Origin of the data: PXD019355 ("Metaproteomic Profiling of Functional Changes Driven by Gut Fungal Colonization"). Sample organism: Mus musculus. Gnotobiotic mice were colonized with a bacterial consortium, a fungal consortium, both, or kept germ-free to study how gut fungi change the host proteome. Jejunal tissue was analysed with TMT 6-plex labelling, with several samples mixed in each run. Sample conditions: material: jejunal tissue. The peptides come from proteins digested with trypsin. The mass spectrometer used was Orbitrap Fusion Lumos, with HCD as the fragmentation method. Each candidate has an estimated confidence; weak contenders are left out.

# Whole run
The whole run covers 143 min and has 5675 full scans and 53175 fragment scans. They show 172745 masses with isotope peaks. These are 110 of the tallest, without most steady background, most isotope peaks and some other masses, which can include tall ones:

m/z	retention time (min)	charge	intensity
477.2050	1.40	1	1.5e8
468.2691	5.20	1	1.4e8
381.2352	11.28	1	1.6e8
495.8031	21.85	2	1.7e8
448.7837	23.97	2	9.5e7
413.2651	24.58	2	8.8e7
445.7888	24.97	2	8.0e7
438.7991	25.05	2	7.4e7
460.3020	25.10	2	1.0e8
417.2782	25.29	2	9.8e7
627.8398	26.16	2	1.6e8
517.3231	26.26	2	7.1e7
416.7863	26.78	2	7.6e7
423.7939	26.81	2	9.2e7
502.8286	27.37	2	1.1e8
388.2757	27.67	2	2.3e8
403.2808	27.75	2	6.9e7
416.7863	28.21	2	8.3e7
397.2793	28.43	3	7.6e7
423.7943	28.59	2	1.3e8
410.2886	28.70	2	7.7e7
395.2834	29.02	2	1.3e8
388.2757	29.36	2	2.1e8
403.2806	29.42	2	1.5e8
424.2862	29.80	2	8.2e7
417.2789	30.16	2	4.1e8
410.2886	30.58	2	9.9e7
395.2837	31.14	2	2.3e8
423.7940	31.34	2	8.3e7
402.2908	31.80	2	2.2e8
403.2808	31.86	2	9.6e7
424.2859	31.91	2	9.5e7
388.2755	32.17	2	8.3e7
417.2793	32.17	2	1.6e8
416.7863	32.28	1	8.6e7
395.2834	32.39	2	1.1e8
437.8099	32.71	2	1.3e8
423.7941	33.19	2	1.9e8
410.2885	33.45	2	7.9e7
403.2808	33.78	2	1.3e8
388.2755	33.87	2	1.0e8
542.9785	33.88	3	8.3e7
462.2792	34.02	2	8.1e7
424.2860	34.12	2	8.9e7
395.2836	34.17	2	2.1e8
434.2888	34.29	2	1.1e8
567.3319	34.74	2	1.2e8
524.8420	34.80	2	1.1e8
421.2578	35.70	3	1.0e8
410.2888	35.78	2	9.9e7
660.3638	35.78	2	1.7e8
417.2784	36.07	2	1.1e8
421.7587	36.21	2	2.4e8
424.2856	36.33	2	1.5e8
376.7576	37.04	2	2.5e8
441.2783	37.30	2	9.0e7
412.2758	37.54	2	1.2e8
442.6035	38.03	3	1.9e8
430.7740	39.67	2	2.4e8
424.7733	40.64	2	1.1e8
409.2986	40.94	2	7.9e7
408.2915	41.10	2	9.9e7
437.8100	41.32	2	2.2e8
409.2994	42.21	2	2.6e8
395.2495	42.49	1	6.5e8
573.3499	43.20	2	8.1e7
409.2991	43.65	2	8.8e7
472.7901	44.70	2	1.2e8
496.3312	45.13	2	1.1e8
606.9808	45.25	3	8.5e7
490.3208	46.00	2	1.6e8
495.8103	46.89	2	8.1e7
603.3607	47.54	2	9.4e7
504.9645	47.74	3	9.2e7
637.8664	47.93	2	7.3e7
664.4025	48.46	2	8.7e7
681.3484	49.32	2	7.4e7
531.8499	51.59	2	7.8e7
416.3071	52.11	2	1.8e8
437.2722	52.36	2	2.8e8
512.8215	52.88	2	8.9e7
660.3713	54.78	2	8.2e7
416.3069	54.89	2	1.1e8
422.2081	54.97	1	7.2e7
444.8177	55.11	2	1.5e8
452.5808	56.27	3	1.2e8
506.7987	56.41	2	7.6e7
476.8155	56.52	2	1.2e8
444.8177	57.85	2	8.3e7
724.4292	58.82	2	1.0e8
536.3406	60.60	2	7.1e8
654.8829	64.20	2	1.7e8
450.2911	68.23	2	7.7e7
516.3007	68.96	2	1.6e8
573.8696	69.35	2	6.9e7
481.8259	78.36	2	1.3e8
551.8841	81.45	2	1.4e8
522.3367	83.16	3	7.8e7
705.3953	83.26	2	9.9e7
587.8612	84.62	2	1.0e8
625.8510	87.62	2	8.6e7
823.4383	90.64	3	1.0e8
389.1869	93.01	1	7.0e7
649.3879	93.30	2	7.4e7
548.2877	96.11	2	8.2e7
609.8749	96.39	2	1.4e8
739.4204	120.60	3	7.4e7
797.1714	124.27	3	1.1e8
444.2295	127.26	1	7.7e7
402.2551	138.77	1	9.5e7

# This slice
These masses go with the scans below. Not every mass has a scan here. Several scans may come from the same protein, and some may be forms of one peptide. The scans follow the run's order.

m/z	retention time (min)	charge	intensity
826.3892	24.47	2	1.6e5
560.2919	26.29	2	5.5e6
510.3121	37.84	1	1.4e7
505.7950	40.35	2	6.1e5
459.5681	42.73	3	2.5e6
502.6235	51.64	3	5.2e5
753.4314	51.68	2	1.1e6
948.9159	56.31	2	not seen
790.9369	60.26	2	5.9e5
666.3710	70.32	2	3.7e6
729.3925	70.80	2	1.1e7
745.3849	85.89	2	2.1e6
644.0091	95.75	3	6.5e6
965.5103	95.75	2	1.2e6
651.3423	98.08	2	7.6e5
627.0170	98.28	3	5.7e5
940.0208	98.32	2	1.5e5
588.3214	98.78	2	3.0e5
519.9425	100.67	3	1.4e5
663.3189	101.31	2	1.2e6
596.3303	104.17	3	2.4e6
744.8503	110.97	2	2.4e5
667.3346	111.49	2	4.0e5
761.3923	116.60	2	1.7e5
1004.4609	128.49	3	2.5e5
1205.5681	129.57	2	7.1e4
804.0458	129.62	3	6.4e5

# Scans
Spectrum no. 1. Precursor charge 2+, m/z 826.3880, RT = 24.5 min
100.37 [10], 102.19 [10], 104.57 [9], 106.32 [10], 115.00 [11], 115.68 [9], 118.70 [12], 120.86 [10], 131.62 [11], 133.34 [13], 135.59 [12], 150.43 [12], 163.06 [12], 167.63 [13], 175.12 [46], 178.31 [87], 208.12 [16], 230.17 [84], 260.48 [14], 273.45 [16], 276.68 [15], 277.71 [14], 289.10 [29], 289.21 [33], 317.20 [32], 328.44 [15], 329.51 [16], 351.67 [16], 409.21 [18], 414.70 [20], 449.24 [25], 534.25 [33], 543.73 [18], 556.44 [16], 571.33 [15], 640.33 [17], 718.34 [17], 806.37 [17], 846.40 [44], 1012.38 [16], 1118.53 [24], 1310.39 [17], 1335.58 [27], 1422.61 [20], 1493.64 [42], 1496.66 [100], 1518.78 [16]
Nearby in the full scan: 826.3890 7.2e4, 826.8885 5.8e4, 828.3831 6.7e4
Best hit: [TMT6plex]-SC[Carbamidomethyl]GPSQC[Carbamidomethyl]QETIR
How sure: 0.55
Could also be: anything else (confidence 0.45)
From: Electron transfer flavoprotein subunit beta (Etfb, Q9DCW4), if the peptide is right
Interpreted peaks:
175.12 y1
230.17 intact tag
289.21 a1
317.20 b1
449.24 a2
534.25 b3
718.34 b5
806.37 y6
846.40 b6
1118.53 y9
1335.58 y11

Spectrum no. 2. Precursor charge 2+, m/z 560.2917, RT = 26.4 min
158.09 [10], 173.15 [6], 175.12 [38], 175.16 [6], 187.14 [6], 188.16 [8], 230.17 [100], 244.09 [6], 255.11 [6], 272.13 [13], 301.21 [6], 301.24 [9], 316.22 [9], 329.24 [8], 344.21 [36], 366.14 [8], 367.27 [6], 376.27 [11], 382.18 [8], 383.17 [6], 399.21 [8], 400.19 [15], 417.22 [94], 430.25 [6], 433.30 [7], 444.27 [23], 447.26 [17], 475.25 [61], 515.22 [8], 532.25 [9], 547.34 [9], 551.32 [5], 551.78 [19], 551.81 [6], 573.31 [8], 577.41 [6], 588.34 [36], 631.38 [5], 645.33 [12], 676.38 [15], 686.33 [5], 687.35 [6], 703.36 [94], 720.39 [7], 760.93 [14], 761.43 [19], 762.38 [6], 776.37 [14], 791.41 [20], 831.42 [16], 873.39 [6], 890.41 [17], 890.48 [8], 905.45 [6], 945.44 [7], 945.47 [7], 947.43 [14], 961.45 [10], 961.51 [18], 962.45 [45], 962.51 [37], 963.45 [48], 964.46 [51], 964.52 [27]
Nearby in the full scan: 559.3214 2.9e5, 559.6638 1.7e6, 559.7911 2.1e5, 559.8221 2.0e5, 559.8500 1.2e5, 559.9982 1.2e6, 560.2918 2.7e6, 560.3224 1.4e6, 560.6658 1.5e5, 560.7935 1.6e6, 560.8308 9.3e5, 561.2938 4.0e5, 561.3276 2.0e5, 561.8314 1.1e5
Best hit: [TMT6plex]-NMIDQNR
How sure: 0.99
From: Myosin regulatory light chain 12B (Myl12b, Q3THE2) (or a close relative)
Interpreted peaks:
158.09 y1-NH3
175.12 y1
230.17 intact tag
244.09 int. DQ
272.13 y2-NH3
316.22 a1
344.21 b1
399.21 y3-H2O
400.19 y3-NH3
417.22 y3
447.26 a2
475.25 b2
515.22 y4-NH3
532.25 y4
551.78 p-NH3++
588.34 b3
645.33 y5
686.33 b4-NH3
703.36 b4
776.37 y6
831.42 b5
945.47 b6

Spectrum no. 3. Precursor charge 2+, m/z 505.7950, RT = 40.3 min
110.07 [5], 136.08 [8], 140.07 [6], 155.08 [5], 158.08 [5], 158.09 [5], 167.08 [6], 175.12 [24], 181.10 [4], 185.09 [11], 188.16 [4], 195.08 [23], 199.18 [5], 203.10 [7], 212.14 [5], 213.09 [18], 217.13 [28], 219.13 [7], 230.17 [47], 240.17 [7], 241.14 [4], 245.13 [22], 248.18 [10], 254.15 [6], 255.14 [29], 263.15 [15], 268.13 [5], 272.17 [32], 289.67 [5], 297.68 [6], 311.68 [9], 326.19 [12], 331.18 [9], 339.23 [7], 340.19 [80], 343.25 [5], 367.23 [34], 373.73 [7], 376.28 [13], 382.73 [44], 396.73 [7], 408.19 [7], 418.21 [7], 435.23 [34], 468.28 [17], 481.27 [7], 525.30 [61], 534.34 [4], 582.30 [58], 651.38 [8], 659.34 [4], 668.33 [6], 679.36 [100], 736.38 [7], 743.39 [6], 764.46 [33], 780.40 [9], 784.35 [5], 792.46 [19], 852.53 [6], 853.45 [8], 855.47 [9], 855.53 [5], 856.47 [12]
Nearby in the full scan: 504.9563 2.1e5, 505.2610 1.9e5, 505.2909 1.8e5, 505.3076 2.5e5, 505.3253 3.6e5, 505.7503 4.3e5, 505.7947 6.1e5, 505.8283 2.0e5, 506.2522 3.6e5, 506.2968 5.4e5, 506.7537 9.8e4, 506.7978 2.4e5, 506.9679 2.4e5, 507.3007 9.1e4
Best hit: none found

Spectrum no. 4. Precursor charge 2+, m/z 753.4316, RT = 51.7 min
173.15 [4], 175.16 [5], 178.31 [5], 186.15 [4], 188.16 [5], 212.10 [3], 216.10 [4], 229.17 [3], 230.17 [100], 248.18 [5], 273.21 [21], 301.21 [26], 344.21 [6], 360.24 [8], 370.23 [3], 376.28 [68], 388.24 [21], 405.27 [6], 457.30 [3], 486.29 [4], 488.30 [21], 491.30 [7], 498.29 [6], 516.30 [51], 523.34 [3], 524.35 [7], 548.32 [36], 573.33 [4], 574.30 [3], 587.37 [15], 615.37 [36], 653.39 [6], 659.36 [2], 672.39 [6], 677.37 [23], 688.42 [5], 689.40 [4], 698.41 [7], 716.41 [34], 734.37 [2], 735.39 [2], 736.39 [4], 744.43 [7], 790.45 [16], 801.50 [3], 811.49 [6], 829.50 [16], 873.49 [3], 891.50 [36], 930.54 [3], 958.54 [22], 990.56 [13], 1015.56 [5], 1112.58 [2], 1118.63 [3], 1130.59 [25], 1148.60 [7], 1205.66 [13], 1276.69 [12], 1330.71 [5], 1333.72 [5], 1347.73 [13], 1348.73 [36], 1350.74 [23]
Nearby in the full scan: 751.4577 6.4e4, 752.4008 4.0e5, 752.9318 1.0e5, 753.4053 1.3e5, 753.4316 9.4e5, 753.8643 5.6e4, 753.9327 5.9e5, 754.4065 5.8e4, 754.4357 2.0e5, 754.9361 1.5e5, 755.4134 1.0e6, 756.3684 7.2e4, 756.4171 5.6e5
Best hit: [TMT6plex]-ASQVTLEGDK[TMT6plex]
How sure: 0.99
From: Electron transfer flavoprotein subunit beta (Etfb, Q9DCW4)
Interpreted peaks:
216.10 int. SQ
230.17 intact tag
273.21 a1
301.21 b1
360.24 a2
370.23 b2-H2O
376.28 y1
388.24 b2
488.30 a3
491.30 y2
498.29 b3-H2O
516.30 b3
548.32 y3
587.37 a4
615.37 b4
659.36 y4-H2O
677.37 y4
688.42 a5
698.41 b5-H2O
716.41 b5
744.43 p-H2O++
790.45 y5
801.50 a6
811.49 b6-H2O
829.50 b6
873.49 y6-H2O
891.50 y6
930.54 a7
958.54 b7
990.56 y7
1015.56 b8
1112.58 b9-H2O
1118.63 y8
1130.59 b9
1205.66 y9

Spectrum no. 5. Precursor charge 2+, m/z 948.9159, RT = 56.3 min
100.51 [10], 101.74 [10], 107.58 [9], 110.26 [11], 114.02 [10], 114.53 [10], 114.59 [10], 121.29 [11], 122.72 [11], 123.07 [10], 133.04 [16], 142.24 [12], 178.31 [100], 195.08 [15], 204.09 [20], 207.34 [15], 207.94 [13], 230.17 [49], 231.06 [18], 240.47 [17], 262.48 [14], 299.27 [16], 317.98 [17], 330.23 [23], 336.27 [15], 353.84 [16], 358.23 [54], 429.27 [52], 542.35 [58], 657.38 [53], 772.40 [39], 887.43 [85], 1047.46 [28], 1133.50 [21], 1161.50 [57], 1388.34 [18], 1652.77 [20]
Best hit: [TMT6plex]-QAIDDDC[Carbamidomethyl]NQTGQMTA
How sure: 0.99
From: Electron transfer flavoprotein subunit beta (Etfb, Q9DCW4)
Interpreted peaks:
133.04 C(cam) immonium
230.17 intact tag
231.06 int. DD
330.23 a1
358.23 b1
429.27 b2
542.35 b3
657.38 b4
772.40 b5
887.43 b6
1047.46 b7
1133.50 a8
1161.50 b8

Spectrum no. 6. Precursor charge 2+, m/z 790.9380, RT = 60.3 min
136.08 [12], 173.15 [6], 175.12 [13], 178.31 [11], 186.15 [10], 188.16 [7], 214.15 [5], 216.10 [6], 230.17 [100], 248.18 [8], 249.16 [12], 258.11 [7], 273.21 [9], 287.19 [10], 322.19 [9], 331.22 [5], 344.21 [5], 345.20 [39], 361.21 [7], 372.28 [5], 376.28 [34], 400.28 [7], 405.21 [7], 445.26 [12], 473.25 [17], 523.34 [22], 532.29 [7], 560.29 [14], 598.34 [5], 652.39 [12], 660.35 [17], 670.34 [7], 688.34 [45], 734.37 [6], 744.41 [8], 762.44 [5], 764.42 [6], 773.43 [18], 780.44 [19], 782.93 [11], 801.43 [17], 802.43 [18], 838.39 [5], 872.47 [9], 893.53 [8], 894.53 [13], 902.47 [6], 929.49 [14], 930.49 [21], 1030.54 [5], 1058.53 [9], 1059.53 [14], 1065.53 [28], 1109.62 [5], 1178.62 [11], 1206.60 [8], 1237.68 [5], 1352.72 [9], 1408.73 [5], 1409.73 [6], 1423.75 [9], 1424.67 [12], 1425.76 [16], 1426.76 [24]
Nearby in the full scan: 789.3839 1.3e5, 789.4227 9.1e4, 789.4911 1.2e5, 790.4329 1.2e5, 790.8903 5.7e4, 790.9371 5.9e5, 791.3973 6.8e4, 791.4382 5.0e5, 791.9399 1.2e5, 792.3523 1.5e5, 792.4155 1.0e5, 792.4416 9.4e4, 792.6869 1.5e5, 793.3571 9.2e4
Best hit: [TMT6plex]-DQSQIQEFK[TMT6plex]
How sure: 0.99
From: Myosin regulatory light chain 12B (Myl12b, Q3THE2) (or a close relative)
Interpreted peaks:
230.17 intact tag
345.20 b1
376.28 y1
445.26 a2
473.25 b2
523.34 y2
532.29 a3
560.29 b3
652.39 y3
660.35 a4
670.34 b4-H2O
688.34 b4
762.44 y4-H2O
773.43 a5
780.44 y4
801.43 b5
893.53 y5
929.49 b6
1030.54 a7
1058.53 b7

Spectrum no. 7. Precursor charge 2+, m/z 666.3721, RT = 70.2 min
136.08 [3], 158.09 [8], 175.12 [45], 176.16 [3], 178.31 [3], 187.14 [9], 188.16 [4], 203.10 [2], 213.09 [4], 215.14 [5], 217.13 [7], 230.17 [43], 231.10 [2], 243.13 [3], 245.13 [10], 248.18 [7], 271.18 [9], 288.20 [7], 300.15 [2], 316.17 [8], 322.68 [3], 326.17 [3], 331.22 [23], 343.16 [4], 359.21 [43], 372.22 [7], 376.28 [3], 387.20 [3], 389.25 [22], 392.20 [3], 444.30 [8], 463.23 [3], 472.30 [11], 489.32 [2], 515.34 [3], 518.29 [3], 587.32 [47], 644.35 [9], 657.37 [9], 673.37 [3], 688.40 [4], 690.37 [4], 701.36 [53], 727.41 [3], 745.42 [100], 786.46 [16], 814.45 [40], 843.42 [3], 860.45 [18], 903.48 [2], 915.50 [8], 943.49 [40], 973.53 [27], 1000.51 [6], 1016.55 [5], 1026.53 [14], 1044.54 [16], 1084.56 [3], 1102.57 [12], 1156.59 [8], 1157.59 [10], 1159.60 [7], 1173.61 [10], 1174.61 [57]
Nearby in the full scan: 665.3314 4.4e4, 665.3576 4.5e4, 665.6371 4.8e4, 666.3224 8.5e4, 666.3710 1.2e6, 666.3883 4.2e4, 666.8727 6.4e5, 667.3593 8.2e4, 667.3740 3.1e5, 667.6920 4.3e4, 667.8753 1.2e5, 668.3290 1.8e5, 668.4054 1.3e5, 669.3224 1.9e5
Best hit: [TMT6plex]-EIDGGLETLR
How sure: 0.99
From: Electron transfer flavoprotein subunit beta (Etfb, Q9DCW4)
Interpreted peaks:
158.09 y1-NH3
175.12 y1
187.14 int. TL-CO
203.10 int. ET-CO
213.09 int. ET-H2O
215.14 int. TL
230.17 intact tag
231.10 int. ET
243.13 int. LE
271.18 y2-NH3
288.20 y2
300.15 int. GLE
331.22 a1
343.16 int. IDGG
359.21 b1
372.22 y3-NH3
389.25 y3
444.30 a2
472.30 b2
518.29 y4
587.32 b3
644.35 b4
657.37 p-H2O++
673.37 a5
688.40 y6
701.36 b5
727.41 y7-H2O
745.42 y7
786.46 a6
814.45 b6
843.42 y8-NH3
860.45 y8
915.50 a7
943.49 b7
973.53 y9
1016.55 a8
1026.53 b8-H2O
1044.54 b8

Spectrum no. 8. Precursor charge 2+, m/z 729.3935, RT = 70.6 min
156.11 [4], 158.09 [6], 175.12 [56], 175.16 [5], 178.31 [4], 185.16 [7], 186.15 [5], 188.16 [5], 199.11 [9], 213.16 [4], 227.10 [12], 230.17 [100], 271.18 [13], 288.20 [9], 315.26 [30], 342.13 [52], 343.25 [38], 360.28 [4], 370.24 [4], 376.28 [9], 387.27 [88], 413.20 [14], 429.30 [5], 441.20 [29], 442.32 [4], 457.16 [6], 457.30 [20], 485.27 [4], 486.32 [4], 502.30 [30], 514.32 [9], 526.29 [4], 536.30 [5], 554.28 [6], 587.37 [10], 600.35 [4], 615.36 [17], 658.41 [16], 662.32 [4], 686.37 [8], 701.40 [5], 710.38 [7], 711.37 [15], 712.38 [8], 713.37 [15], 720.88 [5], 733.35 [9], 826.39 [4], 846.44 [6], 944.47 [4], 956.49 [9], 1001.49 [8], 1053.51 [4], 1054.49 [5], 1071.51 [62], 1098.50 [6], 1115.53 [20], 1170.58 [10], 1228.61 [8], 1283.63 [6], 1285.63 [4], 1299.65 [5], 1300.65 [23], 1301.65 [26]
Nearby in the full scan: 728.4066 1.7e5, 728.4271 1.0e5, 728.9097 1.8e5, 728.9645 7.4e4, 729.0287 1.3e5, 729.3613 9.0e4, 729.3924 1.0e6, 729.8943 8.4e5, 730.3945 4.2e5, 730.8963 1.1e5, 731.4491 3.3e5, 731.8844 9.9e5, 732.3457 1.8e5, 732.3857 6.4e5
Best hit: [TMT6plex]-LNGTDPEDVIR
How sure: 0.99
From: Myosin regulatory light chain 12B (Myl12b, Q3THE2) (or a close relative)
Interpreted peaks:
158.09 y1-NH3
175.12 y1
185.16 int. VI-CO
199.11 int. PE-CO
213.16 int. VI
227.10 int. PE
230.17 intact tag
271.18 y2-NH3
288.20 y2
315.26 a1
342.13 int. DPE
343.25 b1
370.24 y3-NH3
387.27 y3
429.30 a2
441.20 int. PEDV
457.16 int. DPED
457.30 b2
485.27 y4-NH3
486.32 a3
502.30 y4
514.32 b3
554.28 int. PEDVI
587.37 a4
615.36 b4
710.38 y6-H2O
711.37 y6-NH3
712.38 b5-H2O
713.37 b5-NH3
720.88 p-NH3++
826.39 y7-NH3
944.47 y8
956.49 b7
1001.49 y9
1053.51 b8-H2O
1054.49 b8-NH3
1071.51 b8
1098.50 y10-NH3
1115.53 y10
1170.58 b9

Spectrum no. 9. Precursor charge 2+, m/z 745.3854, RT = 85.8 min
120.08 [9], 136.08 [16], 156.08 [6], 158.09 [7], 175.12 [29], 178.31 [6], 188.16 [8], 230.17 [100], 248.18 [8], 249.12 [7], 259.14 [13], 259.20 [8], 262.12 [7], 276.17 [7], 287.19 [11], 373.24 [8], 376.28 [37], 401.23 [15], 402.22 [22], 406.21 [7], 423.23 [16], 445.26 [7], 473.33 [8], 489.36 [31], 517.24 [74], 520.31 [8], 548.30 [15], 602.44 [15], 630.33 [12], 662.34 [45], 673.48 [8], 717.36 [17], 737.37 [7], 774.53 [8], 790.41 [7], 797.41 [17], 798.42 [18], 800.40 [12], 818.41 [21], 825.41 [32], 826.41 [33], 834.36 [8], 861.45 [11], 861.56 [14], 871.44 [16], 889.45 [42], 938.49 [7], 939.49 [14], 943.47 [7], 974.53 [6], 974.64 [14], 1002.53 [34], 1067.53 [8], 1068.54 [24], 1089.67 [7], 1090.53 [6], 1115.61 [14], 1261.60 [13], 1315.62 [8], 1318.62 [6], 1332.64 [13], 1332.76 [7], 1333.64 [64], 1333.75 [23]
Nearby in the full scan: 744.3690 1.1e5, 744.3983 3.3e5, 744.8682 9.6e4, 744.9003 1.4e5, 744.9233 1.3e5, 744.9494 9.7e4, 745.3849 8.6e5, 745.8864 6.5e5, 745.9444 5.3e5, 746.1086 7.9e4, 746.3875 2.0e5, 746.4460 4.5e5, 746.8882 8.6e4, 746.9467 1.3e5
Best hit: [TMT6plex]-GNFNYIEFTR
How sure: 0.99
From: Myosin regulatory light chain 12B (Myl12b, Q3THE2)
Interpreted peaks:
120.08 F immonium
136.08 Y immonium
158.09 y1-NH3
175.12 y1
230.17 intact tag
259.14 y2-NH3
259.20 a1
276.17 y2
287.19 b1
373.24 a2
401.23 b2
406.21 y3-NH3
423.23 y3
520.31 a3
548.30 b3
662.34 b4
797.41 a5
825.41 b5
826.41 b5 iso1
938.49 b6
1067.53 b7

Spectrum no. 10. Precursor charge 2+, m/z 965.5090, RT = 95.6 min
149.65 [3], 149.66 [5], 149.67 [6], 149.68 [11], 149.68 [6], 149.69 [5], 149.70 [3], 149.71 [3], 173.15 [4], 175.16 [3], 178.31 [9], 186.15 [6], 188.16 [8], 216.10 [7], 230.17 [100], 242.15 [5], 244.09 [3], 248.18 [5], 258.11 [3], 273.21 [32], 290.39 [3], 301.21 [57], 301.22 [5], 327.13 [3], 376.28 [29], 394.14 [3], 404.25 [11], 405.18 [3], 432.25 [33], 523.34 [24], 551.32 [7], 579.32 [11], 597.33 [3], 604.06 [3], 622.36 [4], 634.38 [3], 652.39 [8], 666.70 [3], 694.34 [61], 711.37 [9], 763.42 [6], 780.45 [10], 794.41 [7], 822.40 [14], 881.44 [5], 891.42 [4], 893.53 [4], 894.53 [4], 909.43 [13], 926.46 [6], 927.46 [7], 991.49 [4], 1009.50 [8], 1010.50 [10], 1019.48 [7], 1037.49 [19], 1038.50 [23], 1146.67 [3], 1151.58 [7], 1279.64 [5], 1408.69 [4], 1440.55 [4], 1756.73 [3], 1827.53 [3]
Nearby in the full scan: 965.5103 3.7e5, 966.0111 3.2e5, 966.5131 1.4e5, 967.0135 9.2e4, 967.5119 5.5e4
Relative to scan 6, the neutral mass is about 349.14 Da heavier. Recurring here: that scan's y1, y2, y3, y4 and y5. Shifted by that mass: that scan's b1 to 694.34 (b4 here), b2 to 822.40 (b5 here), b3 to 909.43 (b6 here), b4 to 1037.49 (b7 here).
Best hit: [TMT6plex]-AMFDQSQIQEFK[TMT6plex]
How sure: 0.99
From: Myosin regulatory light chain 12B (Myl12b, Q3THE2) (or a close relative)
Interpreted peaks:
216.10 int. QS
230.17 intact tag
242.15 int. QI
244.09 int. DQ
258.11 int. QE
273.21 a1
301.21 b1
376.28 y1
394.14 int. MFD
404.25 a2
405.18 int. QEF
432.25 b2
523.34 y2
551.32 a3
579.32 b3
634.38 y3-H2O
652.39 y3
694.34 b4
763.42 y4-NH3
780.45 y4
794.41 a5
822.40 b5
881.44 a6
891.42 b6-H2O
893.53 y5
894.53 y5 iso1
909.43 b6
1009.50 a7
1010.50 a7 iso1
1019.48 b7-H2O
1037.49 b7
1038.50 b7 iso1

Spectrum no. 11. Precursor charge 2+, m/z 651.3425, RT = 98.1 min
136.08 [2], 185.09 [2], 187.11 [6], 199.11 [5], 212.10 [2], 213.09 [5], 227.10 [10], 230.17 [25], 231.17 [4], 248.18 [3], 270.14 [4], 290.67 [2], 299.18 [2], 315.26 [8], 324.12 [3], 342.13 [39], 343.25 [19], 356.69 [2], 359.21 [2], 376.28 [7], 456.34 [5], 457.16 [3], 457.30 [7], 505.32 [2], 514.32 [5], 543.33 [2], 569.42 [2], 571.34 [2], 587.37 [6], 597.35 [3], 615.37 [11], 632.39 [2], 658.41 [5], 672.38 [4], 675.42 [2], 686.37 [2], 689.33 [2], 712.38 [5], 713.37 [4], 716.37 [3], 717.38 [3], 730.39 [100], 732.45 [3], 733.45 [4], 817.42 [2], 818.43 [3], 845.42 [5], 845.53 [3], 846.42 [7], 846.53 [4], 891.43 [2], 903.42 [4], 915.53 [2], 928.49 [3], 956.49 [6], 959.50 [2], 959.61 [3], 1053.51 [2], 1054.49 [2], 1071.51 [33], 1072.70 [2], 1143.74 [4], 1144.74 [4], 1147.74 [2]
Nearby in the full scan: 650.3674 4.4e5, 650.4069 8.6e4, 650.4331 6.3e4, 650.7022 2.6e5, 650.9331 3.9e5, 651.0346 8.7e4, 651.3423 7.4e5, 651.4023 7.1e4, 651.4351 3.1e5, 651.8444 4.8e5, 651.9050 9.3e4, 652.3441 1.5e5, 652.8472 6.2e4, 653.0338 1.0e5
Relative to scan 8, this peptide measures about 156.10 Da lighter. The peaks in common include that scan's b1, b2, b3, b4, b7 and b8. Moved by the same mass: scan 8's y3 to 231.17 (y2 here).
Best hit: [TMT6plex]-LNGTDPEDVI
How sure: 0.99
From: Myosin regulatory light chain 12B (Myl12b, Q3THE2) (or a close relative)
Interpreted peaks:
185.09 int. DP-CO
199.11 int. PE-CO
213.09 int. DP
227.10 int. PE
230.17 intact tag
231.17 y2
315.26 a1
324.12 int. DPE-H2O
342.13 int. DPE
343.25 b1
457.16 int. DPED
457.30 b2
514.32 b3
587.37 a4
597.35 b4-H2O
615.37 b4
712.38 b5-H2O
713.37 b5-NH3
730.39 b5
928.49 a7
956.49 b7
1053.51 b8-H2O
1054.49 b8-NH3
1071.51 b8

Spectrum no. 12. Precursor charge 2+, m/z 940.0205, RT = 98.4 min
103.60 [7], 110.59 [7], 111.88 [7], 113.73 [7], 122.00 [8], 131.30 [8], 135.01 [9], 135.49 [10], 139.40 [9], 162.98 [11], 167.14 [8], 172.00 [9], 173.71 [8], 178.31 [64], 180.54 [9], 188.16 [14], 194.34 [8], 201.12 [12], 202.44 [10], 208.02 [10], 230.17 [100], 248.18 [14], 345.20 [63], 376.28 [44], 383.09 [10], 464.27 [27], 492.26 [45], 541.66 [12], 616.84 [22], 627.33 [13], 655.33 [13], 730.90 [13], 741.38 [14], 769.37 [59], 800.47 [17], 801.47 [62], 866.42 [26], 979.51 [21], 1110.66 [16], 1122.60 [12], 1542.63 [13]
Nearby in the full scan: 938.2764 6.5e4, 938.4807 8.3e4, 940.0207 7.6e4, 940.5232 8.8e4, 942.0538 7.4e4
Best hit: [TMT6plex]-DFYNPLVPEAQK[TMT6plex]
How sure: 0.99
From: Claudin-3 (Cldn3, Q9Z0G9)
Interpreted peaks:
230.17 intact tag
345.20 b1
376.28 y1
464.27 a2
492.26 b2
627.33 a3
655.33 b3
741.38 a4
769.37 b4
801.47 y5
866.42 b5
979.51 b6
1110.66 y8

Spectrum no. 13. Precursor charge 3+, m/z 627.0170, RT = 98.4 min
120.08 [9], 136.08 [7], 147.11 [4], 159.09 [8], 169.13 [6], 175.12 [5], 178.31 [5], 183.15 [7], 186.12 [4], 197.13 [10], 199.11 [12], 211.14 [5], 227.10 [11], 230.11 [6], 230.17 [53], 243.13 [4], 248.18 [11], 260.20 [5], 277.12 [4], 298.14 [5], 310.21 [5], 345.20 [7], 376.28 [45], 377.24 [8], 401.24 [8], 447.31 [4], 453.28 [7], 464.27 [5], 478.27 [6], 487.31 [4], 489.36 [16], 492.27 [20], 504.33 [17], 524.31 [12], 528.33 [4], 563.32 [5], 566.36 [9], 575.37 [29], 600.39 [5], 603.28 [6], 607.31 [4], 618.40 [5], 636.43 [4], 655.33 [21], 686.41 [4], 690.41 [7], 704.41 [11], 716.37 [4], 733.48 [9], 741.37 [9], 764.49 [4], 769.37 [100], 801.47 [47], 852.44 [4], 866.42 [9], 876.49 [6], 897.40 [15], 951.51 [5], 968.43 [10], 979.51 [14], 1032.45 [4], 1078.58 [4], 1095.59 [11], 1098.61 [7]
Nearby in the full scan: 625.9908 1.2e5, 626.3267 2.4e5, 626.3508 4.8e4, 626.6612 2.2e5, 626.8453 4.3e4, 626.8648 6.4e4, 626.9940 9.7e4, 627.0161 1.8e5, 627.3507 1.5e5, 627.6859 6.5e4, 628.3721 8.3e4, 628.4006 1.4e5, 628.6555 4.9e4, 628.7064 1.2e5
The same neutral mass as scan 12, at another charge and at about the same time. The peaks in common include that scan's b1, b2, b3, b4, b5, b6, y1 and y5.
Best hit: [TMT6plex]-DFYNPLVPEAQK[TMT6plex]
How sure: 0.99
From: Claudin-3 (Cldn3, Q9Z0G9)
Interpreted peaks:
120.08 F immonium
136.08 Y immonium
169.13 int. VP-CO
183.15 int. PL-CO
197.13 int. VP
199.11 int. PE-CO
211.14 int. PL
227.10 int. PE
230.17 intact tag
298.14 int. PEA
310.21 int. PLV
345.20 b1
376.28 y1
401.24 y5++
464.27 a2
487.31 y2-NH3
492.27 b2
504.33 y2
575.37 y3
655.33 b3
686.41 y4-H2O
704.41 y4
741.37 a4
769.37 b4
801.47 y5
866.42 b5
951.51 a6
979.51 b6
1078.58 b7

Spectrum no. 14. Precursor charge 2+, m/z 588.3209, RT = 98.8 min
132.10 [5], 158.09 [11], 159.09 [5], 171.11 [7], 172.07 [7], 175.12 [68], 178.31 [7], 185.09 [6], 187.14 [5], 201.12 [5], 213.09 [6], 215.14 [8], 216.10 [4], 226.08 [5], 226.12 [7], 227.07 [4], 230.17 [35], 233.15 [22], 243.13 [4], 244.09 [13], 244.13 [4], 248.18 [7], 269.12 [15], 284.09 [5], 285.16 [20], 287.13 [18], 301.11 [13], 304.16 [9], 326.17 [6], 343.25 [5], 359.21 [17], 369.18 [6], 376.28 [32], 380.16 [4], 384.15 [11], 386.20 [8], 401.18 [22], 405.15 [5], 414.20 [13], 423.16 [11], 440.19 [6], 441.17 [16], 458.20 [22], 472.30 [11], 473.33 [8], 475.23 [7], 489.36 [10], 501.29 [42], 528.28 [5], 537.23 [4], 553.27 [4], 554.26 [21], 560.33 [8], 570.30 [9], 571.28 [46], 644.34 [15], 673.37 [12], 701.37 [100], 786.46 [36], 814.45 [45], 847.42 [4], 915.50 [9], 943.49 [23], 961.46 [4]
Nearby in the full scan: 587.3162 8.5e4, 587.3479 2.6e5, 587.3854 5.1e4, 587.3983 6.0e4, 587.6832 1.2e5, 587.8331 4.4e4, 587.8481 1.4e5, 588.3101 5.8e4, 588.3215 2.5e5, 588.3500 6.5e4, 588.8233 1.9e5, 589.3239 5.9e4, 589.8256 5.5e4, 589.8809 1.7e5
Against scan 7, the neutral mass is about 156.10 Da lighter. The peaks in common include that scan's b1, b2, b4, b5, b6 and b7. Shifted by that mass: that scan's y2 to 132.10 (y1 here), y3 to 233.15 (y2 here).
Best hit: [TMT6plex]-EIDGGLETL
How sure: 0.99
From: Electron transfer flavoprotein subunit beta (Etfb, Q9DCW4)
Interpreted peaks:
132.10 y1
215.14 y2-H2O
230.17 intact tag
233.15 y2
359.21 b1
472.30 b2
644.34 b4
673.37 a5
701.37 b5
786.46 a6
814.45 b6
915.50 a7
943.49 b7

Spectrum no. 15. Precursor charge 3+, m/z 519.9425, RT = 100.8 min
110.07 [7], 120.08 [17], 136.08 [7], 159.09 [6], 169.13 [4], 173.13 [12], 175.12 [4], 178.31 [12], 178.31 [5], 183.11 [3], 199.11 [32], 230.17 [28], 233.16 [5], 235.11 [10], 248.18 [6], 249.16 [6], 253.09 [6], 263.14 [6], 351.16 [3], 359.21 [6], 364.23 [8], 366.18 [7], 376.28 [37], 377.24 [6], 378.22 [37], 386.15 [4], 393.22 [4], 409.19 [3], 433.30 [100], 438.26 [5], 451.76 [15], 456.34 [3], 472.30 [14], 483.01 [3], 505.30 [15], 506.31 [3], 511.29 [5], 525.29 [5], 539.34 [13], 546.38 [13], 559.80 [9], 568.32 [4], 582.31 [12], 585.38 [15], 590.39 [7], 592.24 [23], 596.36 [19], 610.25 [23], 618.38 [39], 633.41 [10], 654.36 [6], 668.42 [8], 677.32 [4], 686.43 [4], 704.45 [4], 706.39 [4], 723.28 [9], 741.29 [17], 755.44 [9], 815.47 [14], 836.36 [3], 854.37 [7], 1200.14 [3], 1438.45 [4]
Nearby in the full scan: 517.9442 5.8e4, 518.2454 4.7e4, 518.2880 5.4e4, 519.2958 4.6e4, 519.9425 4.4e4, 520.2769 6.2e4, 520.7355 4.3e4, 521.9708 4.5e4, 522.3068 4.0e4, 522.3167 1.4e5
Best hit: EDLHDMLASLGK[TMT6plex]
How sure: 0.99
From: Myosin regulatory light chain 12B (Myl12b, Q3THE2) (or a close relative)
Interpreted peaks:
110.07 H immonium
230.17 intact tag
366.18 int. DLH
376.28 y1
433.30 y2
546.38 y3
592.24 b5-H2O
610.25 b5
633.41 y4
704.45 y5
723.28 b6-H2O
741.29 b6
836.36 b7-H2O
854.37 b7

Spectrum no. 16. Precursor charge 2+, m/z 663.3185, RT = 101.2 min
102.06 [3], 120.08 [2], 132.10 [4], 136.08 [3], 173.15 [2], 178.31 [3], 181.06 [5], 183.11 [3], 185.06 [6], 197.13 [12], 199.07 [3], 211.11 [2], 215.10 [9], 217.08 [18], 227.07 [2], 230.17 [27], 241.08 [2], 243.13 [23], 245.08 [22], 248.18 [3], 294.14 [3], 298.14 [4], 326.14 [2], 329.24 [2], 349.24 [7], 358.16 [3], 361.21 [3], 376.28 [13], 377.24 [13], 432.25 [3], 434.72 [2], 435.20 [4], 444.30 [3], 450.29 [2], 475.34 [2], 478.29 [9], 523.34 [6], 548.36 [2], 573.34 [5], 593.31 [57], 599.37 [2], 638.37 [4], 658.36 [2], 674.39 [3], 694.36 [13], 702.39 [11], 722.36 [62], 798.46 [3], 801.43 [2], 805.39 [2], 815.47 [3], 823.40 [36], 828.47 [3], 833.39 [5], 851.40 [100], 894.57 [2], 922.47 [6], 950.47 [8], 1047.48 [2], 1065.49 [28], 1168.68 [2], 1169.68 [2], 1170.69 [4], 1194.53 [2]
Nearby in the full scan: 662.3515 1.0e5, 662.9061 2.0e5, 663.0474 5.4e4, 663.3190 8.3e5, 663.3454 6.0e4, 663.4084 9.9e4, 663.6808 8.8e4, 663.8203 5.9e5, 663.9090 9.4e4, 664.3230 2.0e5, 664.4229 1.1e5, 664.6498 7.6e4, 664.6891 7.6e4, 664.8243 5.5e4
Best hit: [TMT6plex]-FTDEEVDEL
How sure: 0.99
From: Myosin regulatory light chain 12B (Myl12b, Q3THE2)
Interpreted peaks:
102.06 E immonium
120.08 F immonium
132.10 y1
199.07 int. TD-H2O
215.10 int. VD
217.08 int. TD
227.07 int. DE-H2O
230.17 intact tag
243.13 y2-H2O
245.08 int. DE
349.24 a1
358.16 y3-H2O
377.24 b1
450.29 a2
478.29 b2
593.31 b3
694.36 a4
722.36 b4
823.40 a5
833.39 b5-H2O
851.40 b5
922.47 a6
950.47 b6
1047.48 b7-H2O
1065.49 b7
1194.53 b8

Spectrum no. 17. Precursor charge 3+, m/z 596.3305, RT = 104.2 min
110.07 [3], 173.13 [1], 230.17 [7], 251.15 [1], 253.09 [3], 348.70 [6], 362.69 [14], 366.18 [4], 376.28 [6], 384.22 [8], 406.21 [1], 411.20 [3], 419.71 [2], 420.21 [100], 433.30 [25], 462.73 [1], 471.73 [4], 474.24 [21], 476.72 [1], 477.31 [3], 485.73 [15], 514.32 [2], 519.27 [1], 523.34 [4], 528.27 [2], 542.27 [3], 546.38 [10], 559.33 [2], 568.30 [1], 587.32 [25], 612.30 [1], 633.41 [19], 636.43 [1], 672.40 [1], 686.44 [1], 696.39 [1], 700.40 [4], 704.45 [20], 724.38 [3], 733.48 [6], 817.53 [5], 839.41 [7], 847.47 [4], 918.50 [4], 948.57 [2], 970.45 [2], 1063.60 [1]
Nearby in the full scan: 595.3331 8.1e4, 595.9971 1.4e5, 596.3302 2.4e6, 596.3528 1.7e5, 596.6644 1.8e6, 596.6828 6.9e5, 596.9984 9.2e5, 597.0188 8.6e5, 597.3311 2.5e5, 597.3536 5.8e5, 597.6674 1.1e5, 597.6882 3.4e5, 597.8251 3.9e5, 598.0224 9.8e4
Compared with scan 15, the neutral mass is about 229.16 Da heavier. Recurring here: scan 15's y1, y2, y3, y4 and y5. Shifted by that mass: scan 15's b5 to 839.41, b6 to 970.45.
Best hit: [TMT6plex]-EDLHDMLASLGK[TMT6plex]
How sure: 0.99
From: Myosin regulatory light chain 12B (Myl12b, Q3THE2) (or a close relative)
Interpreted peaks:
110.07 H immonium
230.17 intact tag
251.15 int. LH
253.09 int. HD
362.69 b4++
366.18 int. DLH
376.28 y1
411.20 b5-H2O++
420.21 b5++
433.30 y2
474.24 b2
476.72 b6-H2O++
485.73 b6++
542.27 b7++
546.38 y3
559.33 a3
587.32 b3
612.30 b9-H2O++
633.41 y4
686.44 y5-H2O
696.39 a4
704.45 y5
724.38 b4
817.53 y6
839.41 b5
948.57 y7
970.45 b6
1063.60 y8

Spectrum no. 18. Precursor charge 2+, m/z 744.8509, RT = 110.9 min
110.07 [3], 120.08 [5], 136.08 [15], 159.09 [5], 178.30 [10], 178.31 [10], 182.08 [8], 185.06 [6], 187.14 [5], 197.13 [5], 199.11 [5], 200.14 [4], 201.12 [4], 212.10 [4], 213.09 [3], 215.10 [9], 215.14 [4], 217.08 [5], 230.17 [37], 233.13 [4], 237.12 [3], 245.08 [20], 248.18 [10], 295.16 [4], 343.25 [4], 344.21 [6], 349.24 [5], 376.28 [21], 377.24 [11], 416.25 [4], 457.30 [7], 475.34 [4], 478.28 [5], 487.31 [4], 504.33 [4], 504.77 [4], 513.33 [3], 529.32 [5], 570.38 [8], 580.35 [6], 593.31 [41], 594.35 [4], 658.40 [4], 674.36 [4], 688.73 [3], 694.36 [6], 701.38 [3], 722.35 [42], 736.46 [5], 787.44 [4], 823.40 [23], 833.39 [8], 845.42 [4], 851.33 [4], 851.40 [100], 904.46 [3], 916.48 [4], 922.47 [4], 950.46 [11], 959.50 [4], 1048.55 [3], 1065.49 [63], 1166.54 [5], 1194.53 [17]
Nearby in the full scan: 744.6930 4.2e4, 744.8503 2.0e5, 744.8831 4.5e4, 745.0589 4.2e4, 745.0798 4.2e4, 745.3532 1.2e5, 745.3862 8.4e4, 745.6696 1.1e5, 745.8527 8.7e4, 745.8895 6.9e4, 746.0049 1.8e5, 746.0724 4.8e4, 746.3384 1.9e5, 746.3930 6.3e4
Against scan 16, this peptide measures about 163.06 Da heavier. The peaks in common include scan 16's b1, b2, b3, b4, b5, b6, b7 and b8. Moved by the same mass: that scan's y1 to 295.16 (y2 here).
Best hit: [TMT6plex]-FTDEEVDELY
How sure: 0.99
From: Myosin regulatory light chain 12B (Myl12b, Q3THE2)
Interpreted peaks:
120.08 F immonium
136.08 Y immonium
182.08 y1
215.10 int. VD
217.08 int. TD
230.17 intact tag
245.08 int. DE
295.16 y2
349.24 a1
377.24 b1
478.28 b2
593.31 b3
694.36 a4
722.35 b4
823.40 a5
833.39 b5-H2O
851.40 b5
922.47 a6
950.46 b6
1065.49 b7
1166.54 a8
1194.53 b8

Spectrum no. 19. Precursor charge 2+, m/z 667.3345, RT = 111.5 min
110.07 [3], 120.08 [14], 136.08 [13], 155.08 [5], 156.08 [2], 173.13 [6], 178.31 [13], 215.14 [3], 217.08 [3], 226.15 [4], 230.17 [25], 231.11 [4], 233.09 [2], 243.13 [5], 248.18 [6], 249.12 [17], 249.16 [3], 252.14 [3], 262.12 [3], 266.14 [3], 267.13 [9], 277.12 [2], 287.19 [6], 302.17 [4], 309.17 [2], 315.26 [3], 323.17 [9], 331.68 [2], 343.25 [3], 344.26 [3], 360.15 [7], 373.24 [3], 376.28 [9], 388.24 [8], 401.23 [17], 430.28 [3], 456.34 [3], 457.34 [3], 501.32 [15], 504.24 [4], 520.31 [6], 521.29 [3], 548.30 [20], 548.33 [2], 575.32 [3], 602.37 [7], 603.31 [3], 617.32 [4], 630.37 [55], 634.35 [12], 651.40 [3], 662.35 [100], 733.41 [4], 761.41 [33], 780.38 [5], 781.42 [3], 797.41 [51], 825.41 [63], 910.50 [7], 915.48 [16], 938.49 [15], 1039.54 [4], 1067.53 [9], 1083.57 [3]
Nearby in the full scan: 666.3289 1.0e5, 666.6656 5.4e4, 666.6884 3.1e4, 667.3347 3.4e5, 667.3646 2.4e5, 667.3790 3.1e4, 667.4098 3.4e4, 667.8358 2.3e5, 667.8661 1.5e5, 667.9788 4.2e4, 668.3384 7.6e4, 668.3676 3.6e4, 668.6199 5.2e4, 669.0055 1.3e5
Against scan 9, the neutral mass is about 156.10 Da lighter. Recurring here: that scan's b1, b2, b3, b4, b5, b6 and b7. Moved by the same mass: scan 9's y3 to 267.13 (y2 here).
Best hit: [TMT6plex]-GNFNYIEFT
How sure: 0.99
From: Myosin regulatory light chain 12B (Myl12b, Q3THE2)
Interpreted peaks:
120.08 F immonium
136.08 Y immonium
215.14 int. IE-CO
230.17 intact tag
243.13 int. IE
249.12 y2-H2O
262.12 int. NF
267.13 y2
277.12 int. EF
287.19 b1
373.24 a2
401.23 b2
520.31 a3
548.30 b3
634.35 a4
662.35 b4
797.41 a5
825.41 b5
910.50 a6
938.49 b6
1039.54 a7
1067.53 b7

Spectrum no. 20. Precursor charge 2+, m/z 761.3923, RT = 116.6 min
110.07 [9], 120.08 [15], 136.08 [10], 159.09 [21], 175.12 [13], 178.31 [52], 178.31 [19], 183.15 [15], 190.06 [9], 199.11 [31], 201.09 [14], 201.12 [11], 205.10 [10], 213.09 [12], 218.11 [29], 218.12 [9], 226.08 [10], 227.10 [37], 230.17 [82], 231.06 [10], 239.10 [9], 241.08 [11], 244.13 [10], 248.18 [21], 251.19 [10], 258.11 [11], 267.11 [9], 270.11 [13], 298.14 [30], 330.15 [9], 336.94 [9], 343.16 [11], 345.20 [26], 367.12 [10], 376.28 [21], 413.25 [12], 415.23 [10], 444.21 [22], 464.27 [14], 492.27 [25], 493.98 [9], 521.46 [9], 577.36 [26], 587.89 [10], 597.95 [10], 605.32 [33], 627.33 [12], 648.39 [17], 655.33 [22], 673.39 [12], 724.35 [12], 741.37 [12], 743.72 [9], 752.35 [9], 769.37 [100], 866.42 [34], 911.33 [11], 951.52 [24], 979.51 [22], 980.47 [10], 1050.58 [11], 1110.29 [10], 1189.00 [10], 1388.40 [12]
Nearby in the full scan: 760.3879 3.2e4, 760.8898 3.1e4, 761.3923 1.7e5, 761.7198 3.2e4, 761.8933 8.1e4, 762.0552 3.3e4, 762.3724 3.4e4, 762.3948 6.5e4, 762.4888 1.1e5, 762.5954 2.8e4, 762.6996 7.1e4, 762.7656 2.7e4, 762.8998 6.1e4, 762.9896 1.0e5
Compared with scan 12, this peptide measures about 357.26 Da lighter. Recurring here: that scan's b1, b2, b3, b4, b5 and b6. Moved by the same mass: that scan's y5 to 444.21 (y4 here).
Best hit: [TMT6plex]-DFYNPLVPEAQ
How sure: 0.99
From: Claudin-3 (Cldn3, Q9Z0G9)
Interpreted peaks:
120.08 F immonium
136.08 Y immonium
201.09 y2-NH3
218.11 y2
230.17 intact tag
298.14 int. PEA
345.20 b1
444.21 y4
464.27 a2
492.27 b2
627.33 a3
655.33 b3
741.37 a4
752.35 b4-NH3
769.37 b4
866.42 b5
951.52 a6
979.51 b6

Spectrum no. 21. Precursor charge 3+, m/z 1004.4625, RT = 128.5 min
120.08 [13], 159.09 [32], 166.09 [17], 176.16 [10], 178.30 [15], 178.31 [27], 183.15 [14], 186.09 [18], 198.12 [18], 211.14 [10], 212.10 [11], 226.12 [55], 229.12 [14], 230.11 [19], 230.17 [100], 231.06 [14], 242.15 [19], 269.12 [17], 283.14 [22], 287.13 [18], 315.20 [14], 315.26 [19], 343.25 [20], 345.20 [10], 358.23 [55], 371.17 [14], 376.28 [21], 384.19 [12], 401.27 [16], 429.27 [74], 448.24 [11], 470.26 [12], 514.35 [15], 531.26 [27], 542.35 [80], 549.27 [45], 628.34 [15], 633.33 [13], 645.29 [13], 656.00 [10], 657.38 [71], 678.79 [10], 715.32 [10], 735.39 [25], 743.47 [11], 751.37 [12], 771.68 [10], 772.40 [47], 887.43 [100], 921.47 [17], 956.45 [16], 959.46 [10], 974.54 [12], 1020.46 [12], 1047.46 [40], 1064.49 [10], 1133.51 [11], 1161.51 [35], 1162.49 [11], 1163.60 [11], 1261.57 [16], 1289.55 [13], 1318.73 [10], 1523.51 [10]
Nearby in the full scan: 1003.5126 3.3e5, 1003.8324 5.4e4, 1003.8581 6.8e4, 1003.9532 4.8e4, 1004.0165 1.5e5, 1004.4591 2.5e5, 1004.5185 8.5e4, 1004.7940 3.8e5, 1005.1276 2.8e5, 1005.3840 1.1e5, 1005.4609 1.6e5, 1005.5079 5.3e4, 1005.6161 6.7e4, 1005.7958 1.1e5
Relative to scan 5, this peptide measures about 1114.55 Da heavier. Shared peaks include that scan's b1, b2, b3, b4, b5, b6, b7 and b8.
Best hit: [TMT6plex]-QAIDDDC[Carbamidomethyl]NQTGQMTAGLLDWPQGTF
How sure: 0.90
From: Electron transfer flavoprotein subunit beta (Etfb, Q9DCW4)
Interpreted peaks:
120.08 F immonium
159.09 W immonium
166.09 y1
186.09 int. GQ
198.12 int. PQ-CO
212.10 int. QT-H2O
226.12 int. PQ
229.12 int. ID
230.11 int. QT
230.17 intact tag
231.06 int. DD
242.15 int. AGL
269.12 int. QTG-H2O
283.14 int. PQG
287.13 int. QTG
358.23 b1
384.19 int. PQGT
401.27 a2
429.27 b2
514.35 a3
531.26 y5-H2O
542.35 b3
549.27 y5
657.38 b4
772.40 b5
887.43 b6
1047.46 b7
1133.51 a8
1161.51 b8

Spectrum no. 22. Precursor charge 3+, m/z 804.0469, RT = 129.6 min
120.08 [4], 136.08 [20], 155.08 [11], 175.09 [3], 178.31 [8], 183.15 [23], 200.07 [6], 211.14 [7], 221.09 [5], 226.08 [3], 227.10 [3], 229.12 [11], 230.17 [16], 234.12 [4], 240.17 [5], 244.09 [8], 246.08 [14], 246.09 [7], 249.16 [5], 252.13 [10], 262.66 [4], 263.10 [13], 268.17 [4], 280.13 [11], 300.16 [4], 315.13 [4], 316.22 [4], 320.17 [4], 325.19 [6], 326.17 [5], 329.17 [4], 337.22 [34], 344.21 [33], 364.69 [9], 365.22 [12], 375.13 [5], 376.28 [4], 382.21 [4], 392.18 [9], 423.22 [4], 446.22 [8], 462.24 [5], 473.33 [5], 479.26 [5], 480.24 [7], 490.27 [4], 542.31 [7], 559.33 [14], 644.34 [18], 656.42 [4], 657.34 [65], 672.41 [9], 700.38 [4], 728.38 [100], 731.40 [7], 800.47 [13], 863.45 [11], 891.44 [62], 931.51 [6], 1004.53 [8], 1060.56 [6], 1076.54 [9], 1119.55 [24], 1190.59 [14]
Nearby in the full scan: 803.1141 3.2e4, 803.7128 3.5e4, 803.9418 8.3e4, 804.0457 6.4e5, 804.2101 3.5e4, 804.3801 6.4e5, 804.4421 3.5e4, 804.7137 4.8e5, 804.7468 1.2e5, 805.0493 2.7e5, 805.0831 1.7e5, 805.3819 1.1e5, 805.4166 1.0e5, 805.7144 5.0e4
Best hit: [TMT6plex]-NPTDAYLDAMMNEAPGPINF
How sure: 0.99
From: Myosin regulatory light chain 12B (Myl12b, Q3THE2)
Interpreted peaks:
120.08 F immonium
136.08 Y immonium
155.08 int. PG
183.15 int. PI-CO
211.14 int. PI
226.08 int. NE-H2O
229.12 int. LD
230.17 intact tag
244.09 int. NE
246.09 int. MN
252.13 int. PGP
263.10 y2-NH3
268.17 int. GPI
280.13 y2
300.16 int. LDA
315.13 int. NEA
316.22 a1
325.19 int. PIN
344.21 b1
365.22 int. PGPI
375.13 int. MNE
382.21 int. GPIN
392.18 int. YLD
479.26 int. PGPIN
490.27 y4
542.31 b3
644.34 y6
657.34 b4
700.38 a5
728.38 b5
863.45 a6
891.44 b6
1004.53 b7
1119.55 b8
1190.59 b9

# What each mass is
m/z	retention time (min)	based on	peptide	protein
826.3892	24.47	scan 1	[TMT6plex]-SC[Carbamidomethyl]GPSQC[Carbamidomethyl]QETIR (uncertain)	Etfb, if the peptide is right
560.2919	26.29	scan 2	[TMT6plex]-NMIDQNR	Myl12b (or a close relative)
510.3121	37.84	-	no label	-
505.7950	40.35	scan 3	no label	-
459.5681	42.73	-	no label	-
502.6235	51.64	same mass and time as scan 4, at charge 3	[TMT6plex]-ASQVTLEGDK[TMT6plex]	Etfb
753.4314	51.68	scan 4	[TMT6plex]-ASQVTLEGDK[TMT6plex]	Etfb
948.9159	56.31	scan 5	[TMT6plex]-QAIDDDC[Carbamidomethyl]NQTGQMTA	Etfb
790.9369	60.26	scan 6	[TMT6plex]-DQSQIQEFK[TMT6plex]	Myl12b (or a close relative)
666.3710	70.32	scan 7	[TMT6plex]-EIDGGLETLR	Etfb
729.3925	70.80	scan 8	[TMT6plex]-LNGTDPEDVIR	Myl12b (or a close relative)
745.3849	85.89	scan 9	[TMT6plex]-GNFNYIEFTR	Myl12b
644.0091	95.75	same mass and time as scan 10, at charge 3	[TMT6plex]-AMFDQSQIQEFK[TMT6plex]	Myl12b (or a close relative)
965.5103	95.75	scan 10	[TMT6plex]-AMFDQSQIQEFK[TMT6plex]	Myl12b (or a close relative)
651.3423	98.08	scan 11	[TMT6plex]-LNGTDPEDVI	Myl12b (or a close relative)
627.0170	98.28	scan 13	[TMT6plex]-DFYNPLVPEAQK[TMT6plex]	Cldn3
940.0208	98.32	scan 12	[TMT6plex]-DFYNPLVPEAQK[TMT6plex]	Cldn3
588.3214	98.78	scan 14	[TMT6plex]-EIDGGLETL	Etfb
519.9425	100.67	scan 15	EDLHDMLASLGK[TMT6plex]	Myl12b (or a close relative)
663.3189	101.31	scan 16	[TMT6plex]-FTDEEVDEL	Myl12b
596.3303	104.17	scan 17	[TMT6plex]-EDLHDMLASLGK[TMT6plex]	Myl12b (or a close relative)
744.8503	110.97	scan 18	[TMT6plex]-FTDEEVDELY	Myl12b
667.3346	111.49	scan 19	[TMT6plex]-GNFNYIEFT	Myl12b
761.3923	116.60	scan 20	[TMT6plex]-DFYNPLVPEAQ	Cldn3
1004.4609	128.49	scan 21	[TMT6plex]-QAIDDDC[Carbamidomethyl]NQTGQMTAGLLDWPQGTF	Etfb
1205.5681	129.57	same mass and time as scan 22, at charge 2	[TMT6plex]-NPTDAYLDAMMNEAPGPINF	Myl12b
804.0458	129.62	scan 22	[TMT6plex]-NPTDAYLDAMMNEAPGPINF	Myl12b

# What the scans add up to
- Scans 2, 6, 8, 9, 10, 11, 15, 16, 17, 18, 19 and 22: 11 peptides of Myosin regulatory light chain 12B (Myl12b, Q3THE2). These scans cover residues 24-35, 39-45, 52-83, 94-104, 134-143 and 152-161 of its 172 residues. 6 of the peptides could also come from a close relative.
- Scans 4, 5, 7, 14 and 21: 5 peptides of Electron transfer flavoprotein subunit beta (Etfb, Q9DCW4). These scans cover residues 125-159 and 165-174 of its 255 residues. Scan 1 may belong here too.
- Scans 12, 13 and 20: 2 peptides of Claudin-3 (Cldn3, Q9Z0G9). These scans cover residues 145-156 of its 219 residues.